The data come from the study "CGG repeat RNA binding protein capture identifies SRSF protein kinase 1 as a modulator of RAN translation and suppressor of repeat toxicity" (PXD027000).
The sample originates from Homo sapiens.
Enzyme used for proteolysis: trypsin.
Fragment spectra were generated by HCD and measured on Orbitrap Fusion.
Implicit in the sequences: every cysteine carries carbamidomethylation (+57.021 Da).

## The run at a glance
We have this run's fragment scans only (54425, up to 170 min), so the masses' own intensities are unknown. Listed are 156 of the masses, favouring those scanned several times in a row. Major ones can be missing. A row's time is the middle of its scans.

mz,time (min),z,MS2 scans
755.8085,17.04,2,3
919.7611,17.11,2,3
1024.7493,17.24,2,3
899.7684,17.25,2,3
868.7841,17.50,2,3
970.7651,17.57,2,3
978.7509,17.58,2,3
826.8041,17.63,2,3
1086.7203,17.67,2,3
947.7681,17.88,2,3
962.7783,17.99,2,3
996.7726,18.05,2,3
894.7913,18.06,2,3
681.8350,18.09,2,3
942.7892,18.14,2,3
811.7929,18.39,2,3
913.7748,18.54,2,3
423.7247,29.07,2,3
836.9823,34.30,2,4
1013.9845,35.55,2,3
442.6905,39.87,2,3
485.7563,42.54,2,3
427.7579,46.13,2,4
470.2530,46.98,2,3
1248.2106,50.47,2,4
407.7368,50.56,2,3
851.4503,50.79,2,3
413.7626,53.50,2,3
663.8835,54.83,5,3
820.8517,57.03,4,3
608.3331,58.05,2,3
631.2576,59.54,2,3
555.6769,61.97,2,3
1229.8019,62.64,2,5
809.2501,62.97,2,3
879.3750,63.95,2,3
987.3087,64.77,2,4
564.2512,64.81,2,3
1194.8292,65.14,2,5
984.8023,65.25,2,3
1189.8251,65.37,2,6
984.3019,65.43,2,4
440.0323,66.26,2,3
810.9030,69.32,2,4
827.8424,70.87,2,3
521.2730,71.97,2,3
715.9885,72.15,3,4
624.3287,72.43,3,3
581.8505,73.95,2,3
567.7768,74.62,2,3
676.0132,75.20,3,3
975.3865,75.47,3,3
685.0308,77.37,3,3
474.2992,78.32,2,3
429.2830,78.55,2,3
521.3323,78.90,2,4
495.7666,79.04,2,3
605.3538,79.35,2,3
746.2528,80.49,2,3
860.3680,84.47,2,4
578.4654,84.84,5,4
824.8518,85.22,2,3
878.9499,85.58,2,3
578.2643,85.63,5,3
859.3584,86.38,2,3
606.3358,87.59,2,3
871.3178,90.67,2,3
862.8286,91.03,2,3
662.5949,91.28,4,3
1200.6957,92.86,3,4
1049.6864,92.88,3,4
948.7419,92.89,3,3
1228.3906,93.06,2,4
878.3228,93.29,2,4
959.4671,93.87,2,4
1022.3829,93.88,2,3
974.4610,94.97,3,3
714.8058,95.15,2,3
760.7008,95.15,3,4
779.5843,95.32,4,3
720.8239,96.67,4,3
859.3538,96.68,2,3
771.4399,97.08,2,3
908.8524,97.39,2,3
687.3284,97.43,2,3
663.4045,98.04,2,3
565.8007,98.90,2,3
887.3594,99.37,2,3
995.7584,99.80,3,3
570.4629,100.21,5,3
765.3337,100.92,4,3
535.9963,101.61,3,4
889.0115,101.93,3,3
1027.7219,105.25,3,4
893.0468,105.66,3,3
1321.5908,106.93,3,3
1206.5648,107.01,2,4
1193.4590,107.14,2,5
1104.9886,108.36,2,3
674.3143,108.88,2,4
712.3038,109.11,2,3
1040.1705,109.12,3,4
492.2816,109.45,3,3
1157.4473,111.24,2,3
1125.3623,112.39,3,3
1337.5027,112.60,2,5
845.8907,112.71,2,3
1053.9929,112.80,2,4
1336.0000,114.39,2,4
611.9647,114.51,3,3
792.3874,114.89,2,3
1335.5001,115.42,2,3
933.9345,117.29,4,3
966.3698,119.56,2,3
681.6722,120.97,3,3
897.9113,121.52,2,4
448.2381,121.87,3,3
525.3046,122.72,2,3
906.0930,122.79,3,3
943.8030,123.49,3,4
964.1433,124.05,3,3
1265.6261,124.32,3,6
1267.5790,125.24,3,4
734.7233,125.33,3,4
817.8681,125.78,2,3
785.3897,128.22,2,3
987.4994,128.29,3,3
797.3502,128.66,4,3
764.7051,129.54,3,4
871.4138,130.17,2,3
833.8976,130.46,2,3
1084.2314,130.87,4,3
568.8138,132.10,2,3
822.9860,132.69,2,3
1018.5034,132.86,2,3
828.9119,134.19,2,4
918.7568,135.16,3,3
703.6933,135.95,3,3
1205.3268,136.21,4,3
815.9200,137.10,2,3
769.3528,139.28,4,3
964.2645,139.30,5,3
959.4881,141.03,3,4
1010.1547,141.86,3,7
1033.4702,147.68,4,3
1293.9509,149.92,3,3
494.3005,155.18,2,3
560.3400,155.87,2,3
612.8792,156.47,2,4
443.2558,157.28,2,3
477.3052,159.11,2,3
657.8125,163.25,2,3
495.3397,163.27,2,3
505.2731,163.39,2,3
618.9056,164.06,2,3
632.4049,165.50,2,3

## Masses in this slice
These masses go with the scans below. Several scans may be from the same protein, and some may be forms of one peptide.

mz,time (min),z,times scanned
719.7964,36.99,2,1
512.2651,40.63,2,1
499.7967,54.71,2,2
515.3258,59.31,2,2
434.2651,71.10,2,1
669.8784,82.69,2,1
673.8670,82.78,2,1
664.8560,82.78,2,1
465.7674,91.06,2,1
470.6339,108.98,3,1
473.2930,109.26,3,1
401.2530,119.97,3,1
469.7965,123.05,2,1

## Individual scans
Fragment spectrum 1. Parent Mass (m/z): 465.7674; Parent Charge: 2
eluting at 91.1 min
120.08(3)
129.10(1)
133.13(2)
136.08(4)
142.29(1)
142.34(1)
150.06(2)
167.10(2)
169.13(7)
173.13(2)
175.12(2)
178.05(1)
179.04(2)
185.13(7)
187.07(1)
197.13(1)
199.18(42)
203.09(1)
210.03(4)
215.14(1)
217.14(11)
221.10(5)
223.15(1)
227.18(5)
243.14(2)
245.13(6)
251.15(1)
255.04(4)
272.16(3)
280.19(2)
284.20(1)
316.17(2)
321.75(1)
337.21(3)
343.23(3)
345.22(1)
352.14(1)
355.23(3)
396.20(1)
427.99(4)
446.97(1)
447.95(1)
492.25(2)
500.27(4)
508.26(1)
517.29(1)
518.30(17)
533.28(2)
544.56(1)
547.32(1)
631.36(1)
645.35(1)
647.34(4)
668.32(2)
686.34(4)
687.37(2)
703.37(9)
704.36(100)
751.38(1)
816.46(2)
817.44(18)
Suggested sequence: LIGEYGLR[Label:13C(6)15N(4)] 99%
Ions assigned: 136.08 is imm. Y | 185.13 is y1 | 187.07 is internal GE | 199.18 is a2 | 227.18 is b2 | 284.20 is b3 | 355.23 is y3 | 518.30 is y4 | 647.34 is y5 | 686.34 is y6-H2O | 704.36 is y6 | 817.44 is y7

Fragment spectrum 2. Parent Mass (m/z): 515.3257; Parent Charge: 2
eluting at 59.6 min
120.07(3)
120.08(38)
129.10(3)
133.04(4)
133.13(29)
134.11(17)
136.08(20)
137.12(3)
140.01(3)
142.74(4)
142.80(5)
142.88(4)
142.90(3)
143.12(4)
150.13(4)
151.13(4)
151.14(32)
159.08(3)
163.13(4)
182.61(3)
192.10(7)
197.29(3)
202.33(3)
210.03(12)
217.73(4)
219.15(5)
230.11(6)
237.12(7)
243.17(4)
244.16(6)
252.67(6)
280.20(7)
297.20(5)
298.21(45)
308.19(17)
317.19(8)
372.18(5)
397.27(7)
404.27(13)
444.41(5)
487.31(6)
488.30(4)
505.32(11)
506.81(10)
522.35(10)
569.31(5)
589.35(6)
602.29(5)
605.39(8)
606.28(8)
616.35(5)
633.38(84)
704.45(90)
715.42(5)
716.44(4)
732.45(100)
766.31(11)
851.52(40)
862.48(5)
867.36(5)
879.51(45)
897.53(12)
Suggested sequence: R[Label:13C(6)]LQTQVFK[Label:2H(4)] 99%
Ions assigned: 120.08 is imm. F | 133.13 is y1-H2O | 134.11 is y1-NH3 | 151.14 is y1 | 230.11 is internal QT | 244.16 is b4-H2O^2 | 280.20 is y2-H2O | 298.21 is y2 | 308.19 is b5-H2O^2 | 317.19 is b5^2 | 397.27 is y3 | 404.27 is b3 | 487.31 is b4-H2O | 505.32 is b4 | 506.81 is prec-NH3^2 | 605.39 is a5 | 616.35 is b5-NH3 | 633.38 is b5 | 704.45 is a6 | 715.42 is b6-NH3 | 732.45 is b6 | 851.52 is a7 | 862.48 is b7-NH3 | 879.51 is b7

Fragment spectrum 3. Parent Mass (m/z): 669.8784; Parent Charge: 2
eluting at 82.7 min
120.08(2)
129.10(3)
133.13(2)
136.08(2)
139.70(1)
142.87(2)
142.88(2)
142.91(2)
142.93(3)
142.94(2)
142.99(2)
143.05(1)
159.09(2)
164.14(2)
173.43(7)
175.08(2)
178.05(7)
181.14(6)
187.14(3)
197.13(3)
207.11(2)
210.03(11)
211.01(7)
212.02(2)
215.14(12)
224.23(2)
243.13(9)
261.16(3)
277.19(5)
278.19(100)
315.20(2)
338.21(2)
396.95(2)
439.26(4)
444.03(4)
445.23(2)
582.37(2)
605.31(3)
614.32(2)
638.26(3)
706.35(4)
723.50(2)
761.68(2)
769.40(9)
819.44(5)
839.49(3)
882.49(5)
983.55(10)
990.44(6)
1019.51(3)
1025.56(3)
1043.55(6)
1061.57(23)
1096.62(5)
Suggested sequence: ELLTLDEK[Label:2H(4)]DPR[Label:13C(6)] 99%
Ions assigned: 181.14 is y1 | 215.14 is a2 | 243.13 is b2 | 261.16 is y2-NH3 | 278.19 is y2 | 338.21 is b3-H2O | 439.26 is b4-H2O | 769.40 is y6 | 882.49 is y7 | 983.55 is y8 | 1043.55 is b9-H2O | 1061.57 is b9 | 1096.62 is y9

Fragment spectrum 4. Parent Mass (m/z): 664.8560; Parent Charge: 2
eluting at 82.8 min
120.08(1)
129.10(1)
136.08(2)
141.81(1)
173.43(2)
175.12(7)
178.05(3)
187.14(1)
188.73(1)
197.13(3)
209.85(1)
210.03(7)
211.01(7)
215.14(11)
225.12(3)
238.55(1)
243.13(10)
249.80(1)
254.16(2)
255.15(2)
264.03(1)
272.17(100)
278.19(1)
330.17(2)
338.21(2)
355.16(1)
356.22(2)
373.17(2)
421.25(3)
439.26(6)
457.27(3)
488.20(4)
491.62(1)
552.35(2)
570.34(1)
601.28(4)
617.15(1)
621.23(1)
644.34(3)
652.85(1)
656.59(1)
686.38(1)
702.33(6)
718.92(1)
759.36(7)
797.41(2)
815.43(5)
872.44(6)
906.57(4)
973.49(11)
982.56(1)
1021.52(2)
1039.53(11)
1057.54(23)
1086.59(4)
Compared with scan 3, this peptide measures about 10.04 Da lighter. Recurring here: that scan's b2. Moved by the same mass: scan 3's y6 to 759.36, y7 to 872.44, y8 to 973.49, y9 to 1086.59.
Suggested sequence: ELLTLDEKDPR 99%
Ions assigned: 175.12 is y1 | 215.14 is a2 | 225.12 is b2-H2O | 243.13 is b2 | 254.16 is y2-H2O | 255.15 is y2-NH3 | 272.17 is y2 | 330.17 is internal TLD | 338.21 is b3-H2O | 355.16 is internal DEK-H2O | 356.22 is b3 | 373.17 is internal DEK | 439.26 is b4-H2O | 457.27 is b4 | 488.20 is internal DEKD | 644.34 is y5 | 759.36 is y6 | 872.44 is y7 | 973.49 is y8 | 1039.53 is b9-H2O | 1057.54 is b9 | 1086.59 is y9

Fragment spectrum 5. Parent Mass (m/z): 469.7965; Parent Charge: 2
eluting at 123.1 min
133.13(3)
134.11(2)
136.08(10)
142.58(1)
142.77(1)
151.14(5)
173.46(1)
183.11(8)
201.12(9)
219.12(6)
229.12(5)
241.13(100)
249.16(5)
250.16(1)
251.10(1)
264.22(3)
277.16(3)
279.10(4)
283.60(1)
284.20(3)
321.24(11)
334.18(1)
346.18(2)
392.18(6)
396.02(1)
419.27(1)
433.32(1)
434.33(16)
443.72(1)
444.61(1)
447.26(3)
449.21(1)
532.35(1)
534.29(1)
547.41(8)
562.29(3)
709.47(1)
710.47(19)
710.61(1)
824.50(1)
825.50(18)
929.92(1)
Suggested sequence: LDYILGLK[Label:2H(4)] 99%
Ions assigned: 133.13 is y1-H2O | 134.11 is y1-NH3 | 136.08 is imm. Y | 151.14 is y1 | 201.12 is a2 | 229.12 is b2 | 249.16 is internal YI-CO | 251.10 is internal DY-CO | 264.22 is y2 | 277.16 is internal YI | 279.10 is internal DY | 284.20 is internal ILG | 321.24 is y3 | 392.18 is b3 | 434.33 is y4 | 447.26 is internal YILG | 547.41 is y5 | 710.47 is y6 | 825.50 is y7

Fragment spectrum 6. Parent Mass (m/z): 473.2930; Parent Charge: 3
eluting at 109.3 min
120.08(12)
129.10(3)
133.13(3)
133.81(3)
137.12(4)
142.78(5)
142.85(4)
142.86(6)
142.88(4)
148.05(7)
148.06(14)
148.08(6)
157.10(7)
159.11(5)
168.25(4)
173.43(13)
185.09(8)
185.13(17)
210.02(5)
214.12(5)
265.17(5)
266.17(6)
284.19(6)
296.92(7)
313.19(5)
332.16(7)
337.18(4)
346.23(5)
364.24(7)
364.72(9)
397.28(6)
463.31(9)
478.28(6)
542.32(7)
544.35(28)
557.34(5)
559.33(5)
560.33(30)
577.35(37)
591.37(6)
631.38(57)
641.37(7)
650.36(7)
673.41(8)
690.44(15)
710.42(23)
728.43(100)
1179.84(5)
Suggested sequence: K[Label:13C(6)15N(2)]QVVNIPSFIVR[Label:13C(6)15N(4)] 99%
Ions assigned: 120.08 is imm. F | 157.10 is internal PS-CO | 185.09 is internal PS | 185.13 is y1 | 214.12 is internal VN | 265.17 is b2 | 284.19 is y2 | 313.19 is internal VVN | 332.16 is internal PSF | 346.23 is b3-H2O | 364.24 is b3 | 364.72 is y6^2 | 397.28 is y3 | 463.31 is b4 | 478.28 is y8^2 | 544.35 is y4 | 559.33 is b10-NH3^2 | 560.33 is b5-NH3 | 577.35 is b5 | 631.38 is y5 | 673.41 is b6-NH3 | 690.44 is b6 | 710.42 is y6-H2O | 728.43 is y6

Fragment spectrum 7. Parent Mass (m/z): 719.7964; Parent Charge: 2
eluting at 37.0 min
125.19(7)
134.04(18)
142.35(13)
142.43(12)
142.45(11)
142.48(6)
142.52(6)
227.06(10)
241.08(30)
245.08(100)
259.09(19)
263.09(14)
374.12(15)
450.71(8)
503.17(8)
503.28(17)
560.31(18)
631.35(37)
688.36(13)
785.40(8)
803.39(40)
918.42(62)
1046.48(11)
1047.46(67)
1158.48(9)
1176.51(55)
Suggested sequence: K[Label:2H(4)]GQGGAGAGDDEEED 99%
Ions assigned: 134.04 is y1 | 241.08 is internal EE-H2O | 245.08 is y2-H2O | 259.09 is internal EE | 263.09 is y2 | 374.12 is y3-H2O | 450.71 is b11-H2O^2 | 503.28 is b6 | 560.31 is b7 | 631.35 is b8 | 688.36 is b9 | 803.39 is b10 | 918.42 is b11 | 1047.46 is b12 | 1158.48 is b13-H2O | 1176.51 is b13

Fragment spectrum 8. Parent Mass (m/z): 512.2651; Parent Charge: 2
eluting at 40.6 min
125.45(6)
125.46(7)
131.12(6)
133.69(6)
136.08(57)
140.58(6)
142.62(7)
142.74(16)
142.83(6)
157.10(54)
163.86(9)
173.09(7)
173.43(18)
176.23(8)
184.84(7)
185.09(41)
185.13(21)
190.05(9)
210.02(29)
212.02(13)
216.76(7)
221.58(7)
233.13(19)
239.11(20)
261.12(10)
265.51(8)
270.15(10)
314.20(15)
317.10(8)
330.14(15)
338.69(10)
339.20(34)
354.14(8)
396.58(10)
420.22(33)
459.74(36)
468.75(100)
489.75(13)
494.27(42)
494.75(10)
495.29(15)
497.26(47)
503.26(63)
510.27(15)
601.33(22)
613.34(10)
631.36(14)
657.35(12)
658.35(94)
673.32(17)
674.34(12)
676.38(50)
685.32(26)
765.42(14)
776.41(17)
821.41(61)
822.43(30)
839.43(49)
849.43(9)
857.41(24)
Suggested sequence: SPYGGGR[Label:13C(6)15N(4)]PGR[Label:13C(6)15N(4)] 98%
Ions assigned: 136.08 is imm. Y | 157.10 is a2 | 185.09 is b2 | 185.13 is y1 | 233.13 is internal PY-CO | 261.12 is internal PY | 330.14 is b3-H2O | 338.69 is y7^2 | 339.20 is y3 | 420.22 is y8^2 | 468.75 is y9^2 | 503.26 is prec-H2O^2 | 676.38 is y7 | 685.32 is b7 | 839.43 is y8

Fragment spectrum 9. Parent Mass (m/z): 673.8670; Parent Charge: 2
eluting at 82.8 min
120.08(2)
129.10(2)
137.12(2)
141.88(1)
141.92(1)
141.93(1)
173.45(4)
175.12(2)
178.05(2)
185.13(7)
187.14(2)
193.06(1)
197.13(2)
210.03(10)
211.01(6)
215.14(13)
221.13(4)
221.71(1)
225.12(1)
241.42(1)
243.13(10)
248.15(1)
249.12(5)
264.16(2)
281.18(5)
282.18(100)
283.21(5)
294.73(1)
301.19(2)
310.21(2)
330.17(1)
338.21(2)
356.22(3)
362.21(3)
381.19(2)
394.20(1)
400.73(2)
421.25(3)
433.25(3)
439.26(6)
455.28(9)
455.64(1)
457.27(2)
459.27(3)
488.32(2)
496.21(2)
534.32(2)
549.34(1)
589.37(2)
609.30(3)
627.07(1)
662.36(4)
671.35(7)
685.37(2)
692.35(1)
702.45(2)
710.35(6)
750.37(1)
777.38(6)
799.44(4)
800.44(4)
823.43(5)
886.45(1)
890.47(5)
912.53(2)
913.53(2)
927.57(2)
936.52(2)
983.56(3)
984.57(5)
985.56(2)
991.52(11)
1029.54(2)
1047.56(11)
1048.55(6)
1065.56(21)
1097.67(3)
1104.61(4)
Relative to scan 4, this peptide measures about 18.02 Da heavier. The peaks in common include that scan's b2, b3 and b4. Moved by the same mass: scan 4's y5 to 662.36, y6 to 777.38, y7 to 890.47, y8 to 991.52, y9 to 1104.61.
Suggested sequence: ELLTLDEK[Label:13C(6)15N(2)]DPR[Label:13C(6)15N(4)] 99%
Ions assigned: 185.13 is y1 | 215.14 is a2 | 225.12 is b2-H2O | 243.13 is b2 | 282.18 is y2 | 330.17 is internal TLD | 338.21 is b3-H2O | 356.22 is b3 | 381.19 is internal DEK[Label:13C(6)15N(2)] | 439.26 is b4-H2O | 457.27 is b4 | 662.36 is y5 | 685.37 is b6 | 777.38 is y6 | 890.47 is y7 | 991.52 is y8 | 1047.56 is b9-H2O | 1065.56 is b9 | 1104.61 is y9

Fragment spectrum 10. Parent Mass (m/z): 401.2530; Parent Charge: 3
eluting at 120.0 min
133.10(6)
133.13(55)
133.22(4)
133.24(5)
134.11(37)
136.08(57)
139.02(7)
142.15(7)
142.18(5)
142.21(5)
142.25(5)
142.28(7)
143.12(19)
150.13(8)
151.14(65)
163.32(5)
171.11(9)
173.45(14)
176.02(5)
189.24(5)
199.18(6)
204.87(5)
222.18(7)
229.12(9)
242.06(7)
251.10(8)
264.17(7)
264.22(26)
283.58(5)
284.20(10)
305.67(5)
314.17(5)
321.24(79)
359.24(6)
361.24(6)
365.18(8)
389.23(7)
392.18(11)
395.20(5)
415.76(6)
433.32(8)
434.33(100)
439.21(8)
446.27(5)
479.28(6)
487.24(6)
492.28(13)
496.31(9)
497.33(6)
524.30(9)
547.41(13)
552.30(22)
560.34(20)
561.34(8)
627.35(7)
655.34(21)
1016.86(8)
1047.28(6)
Compared with scan 5, this peptide measures about 263.16 Da heavier. Recurring here: that scan's y1, y2, y3, y4 and y5. Moved by the same mass: scan 5's b2 to 492.28 (b4 here), b3 to 655.34 (b5 here).
Suggested sequence: MK[Label:2H(4)]LDYILGLK[Label:2H(4)] 99%
Ions assigned: 133.13 is y1-H2O | 134.11 is y1-NH3 | 136.08 is imm. Y | 143.12 is internal LG-CO | 151.14 is y1 | 171.11 is internal LG | 229.12 is internal LD | 264.17 is b2 | 264.22 is y2 | 284.20 is internal ILG | 321.24 is y3 | 359.24 is b3-H2O | 361.24 is internal K[Label:2H(4)]LD | 392.18 is internal LDY | 434.33 is y4 | 492.28 is b4 | 524.30 is internal K[Label:2H(4)]LDY | 547.41 is y5 | 627.35 is a5 | 655.34 is b5

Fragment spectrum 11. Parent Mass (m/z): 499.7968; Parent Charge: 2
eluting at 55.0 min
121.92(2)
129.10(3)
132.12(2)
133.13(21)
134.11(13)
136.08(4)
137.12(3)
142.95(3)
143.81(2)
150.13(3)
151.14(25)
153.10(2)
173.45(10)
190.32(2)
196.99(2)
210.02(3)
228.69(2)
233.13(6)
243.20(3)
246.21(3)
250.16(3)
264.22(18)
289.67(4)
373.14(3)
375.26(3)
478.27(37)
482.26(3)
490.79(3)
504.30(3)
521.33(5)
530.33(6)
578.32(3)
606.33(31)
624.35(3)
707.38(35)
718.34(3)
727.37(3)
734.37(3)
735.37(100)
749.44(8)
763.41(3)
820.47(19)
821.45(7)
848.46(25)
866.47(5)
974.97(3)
Suggested sequence: SR[Label:13C(6)]LDQELK[Label:2H(4)] 99%
Ions assigned: 133.13 is y1-H2O | 134.11 is y1-NH3 | 151.14 is y1 | 233.13 is b2-NH3 | 246.21 is y2-H2O | 250.16 is b2 | 264.22 is y2 | 373.14 is internal DQE | 375.26 is y3-H2O | 478.27 is b4 | 490.79 is prec-H2O^2 | 504.30 is y4-NH3 | 521.33 is y4 | 606.33 is b5 | 707.38 is a6 | 718.34 is b6-NH3 | 735.37 is b6 | 749.44 is y6 | 820.47 is a7 | 848.46 is b7

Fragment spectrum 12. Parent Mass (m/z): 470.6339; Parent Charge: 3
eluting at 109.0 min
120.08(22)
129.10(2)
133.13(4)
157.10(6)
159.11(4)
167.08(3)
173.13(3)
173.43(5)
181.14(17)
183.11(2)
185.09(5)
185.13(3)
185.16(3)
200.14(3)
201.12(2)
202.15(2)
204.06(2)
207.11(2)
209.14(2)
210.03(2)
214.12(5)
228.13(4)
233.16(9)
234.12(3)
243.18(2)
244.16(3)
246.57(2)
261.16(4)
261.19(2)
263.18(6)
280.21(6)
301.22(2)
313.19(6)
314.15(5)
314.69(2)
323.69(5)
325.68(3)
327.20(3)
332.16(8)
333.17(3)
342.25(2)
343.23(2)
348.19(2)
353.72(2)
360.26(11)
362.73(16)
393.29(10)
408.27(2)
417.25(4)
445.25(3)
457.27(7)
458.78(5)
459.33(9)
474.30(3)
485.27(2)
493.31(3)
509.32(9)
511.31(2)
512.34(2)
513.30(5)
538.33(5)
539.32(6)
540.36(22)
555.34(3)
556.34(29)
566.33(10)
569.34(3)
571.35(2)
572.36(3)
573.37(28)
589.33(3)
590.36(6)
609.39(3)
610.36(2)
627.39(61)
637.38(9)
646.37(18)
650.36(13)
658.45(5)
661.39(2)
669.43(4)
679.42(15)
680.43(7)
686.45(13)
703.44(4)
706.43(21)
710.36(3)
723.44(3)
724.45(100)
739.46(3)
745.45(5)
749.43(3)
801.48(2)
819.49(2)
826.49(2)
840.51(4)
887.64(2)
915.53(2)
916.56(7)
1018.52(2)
Suggested sequence: K[Label:2H(4)]QVVNIPSFIVR[Label:13C(6)] 99%
Ions assigned: 120.08 is imm. F | 157.10 is internal PS-CO | 167.08 is internal PS-H2O | 181.14 is y1 | 185.09 is internal PS | 200.14 is internal QV-CO | 214.12 is internal VN | 228.13 is internal QV | 233.16 is internal FI-CO | 243.18 is b2-H2O | 244.16 is b2-NH3 | 261.16 is internal FI | 261.19 is b2 | 263.18 is y2-NH3 | 280.21 is y2 | 313.19 is internal VVN | 327.20 is internal QVV | 342.25 is b3-H2O | 343.23 is b3-NH3 | 348.19 is internal SFI | 353.72 is y6-H2O^2 | 360.26 is b3 | 362.73 is y6^2 | 393.29 is y3 | 445.25 is internal IPSF | 459.33 is b4 | 540.36 is y4 | 556.34 is b5-NH3 | 573.37 is b5 | 609.39 is y5-H2O | 610.36 is y5-NH3 | 627.39 is y5 | 658.45 is a6 | 669.43 is b6-NH3 | 686.45 is b6 | 706.43 is y6-H2O | 724.45 is y6

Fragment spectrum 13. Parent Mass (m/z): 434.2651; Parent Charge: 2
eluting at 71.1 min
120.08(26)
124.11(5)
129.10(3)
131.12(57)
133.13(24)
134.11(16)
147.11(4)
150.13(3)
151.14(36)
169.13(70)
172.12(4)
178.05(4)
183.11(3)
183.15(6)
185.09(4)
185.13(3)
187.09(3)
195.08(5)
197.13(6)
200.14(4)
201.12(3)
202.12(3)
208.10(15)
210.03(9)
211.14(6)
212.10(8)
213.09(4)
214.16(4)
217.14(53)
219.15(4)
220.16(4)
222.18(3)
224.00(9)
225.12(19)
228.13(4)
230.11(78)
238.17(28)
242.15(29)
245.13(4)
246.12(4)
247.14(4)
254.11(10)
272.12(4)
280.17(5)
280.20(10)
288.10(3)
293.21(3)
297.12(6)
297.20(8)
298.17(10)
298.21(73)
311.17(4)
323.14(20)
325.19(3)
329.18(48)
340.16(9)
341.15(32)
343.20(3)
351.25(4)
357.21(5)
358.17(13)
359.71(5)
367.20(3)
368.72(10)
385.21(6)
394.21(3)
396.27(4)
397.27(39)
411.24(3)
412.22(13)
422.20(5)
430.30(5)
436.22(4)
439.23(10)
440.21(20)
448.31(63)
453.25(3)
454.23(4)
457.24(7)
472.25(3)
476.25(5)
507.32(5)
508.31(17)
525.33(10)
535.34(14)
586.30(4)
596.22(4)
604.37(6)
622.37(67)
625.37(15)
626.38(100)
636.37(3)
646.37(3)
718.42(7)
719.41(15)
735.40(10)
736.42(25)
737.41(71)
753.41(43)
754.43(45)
Compared with scan 2, the neutral mass is about 162.12 Da lighter. The peaks in common include that scan's y1, y2 and y3. Moved by the same mass: that scan's b3 to 242.15 (b2 here), b4 to 343.20 (b3 here).
Suggested sequence: LQTQVFK[Label:2H(4)] 99%
Ions assigned: 120.08 is imm. F | 133.13 is y1-H2O | 134.11 is y1-NH3 | 151.14 is y1 | 214.16 is a2 | 225.12 is b2-NH3 | 242.15 is b2 | 280.20 is y2-H2O | 298.21 is y2 | 311.17 is internal TQV-H2O | 325.19 is b3-H2O | 329.18 is internal TQV | 340.16 is internal QTQ-H2O | 343.20 is b3 | 358.17 is internal QTQ | 368.72 is y6-H2O^2 | 397.27 is y3 | 453.25 is b4-H2O | 454.23 is b4-NH3 | 457.24 is internal QTQV | 476.25 is internal TQVF | 508.31 is y4-NH3 | 525.33 is y4 | 626.38 is y5 | 736.42 is y6-H2O | 737.41 is y6-NH3

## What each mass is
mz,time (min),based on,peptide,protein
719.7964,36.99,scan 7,K[Label:2H(4)]GQGGAGAGDDEEED,RPS9
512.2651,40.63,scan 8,SPYGGGR[Label:13C(6)15N(4)]PGR[Label:13C(6)15N(4)],RPS9
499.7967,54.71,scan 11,SR[Label:13C(6)]LDQELK[Label:2H(4)],RPS9
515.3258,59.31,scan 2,R[Label:13C(6)]LQTQVFK[Label:2H(4)],RPS9
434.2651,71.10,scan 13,LQTQVFK[Label:2H(4)],RPS9
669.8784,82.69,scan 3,ELLTLDEK[Label:2H(4)]DPR[Label:13C(6)],RPS9
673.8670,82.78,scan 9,ELLTLDEK[Label:13C(6)15N(2)]DPR[Label:13C(6)15N(4)],RPS9
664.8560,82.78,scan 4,ELLTLDEKDPR,RPS9
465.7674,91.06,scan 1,LIGEYGLR[Label:13C(6)15N(4)],RPS9
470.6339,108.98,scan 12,K[Label:2H(4)]QVVNIPSFIVR[Label:13C(6)],RPS9
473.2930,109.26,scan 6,K[Label:13C(6)15N(2)]QVVNIPSFIVR[Label:13C(6)15N(4)],RPS9
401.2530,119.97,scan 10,MK[Label:2H(4)]LDYILGLK[Label:2H(4)],RPS9
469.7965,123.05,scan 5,LDYILGLK[Label:2H(4)],RPS9

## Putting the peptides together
- Scans 1, 2, 3, 4, 5, 6, 7, 8, 9, 10, 11, 12 and 13: 10 peptides of Small ribosomal subunit protein uS4 (RPS9, P46781). These scans cover residues 23-38, 59-69, 92-101, 109-116, 139-150, 163-172 and 180-194 of its 194 residues.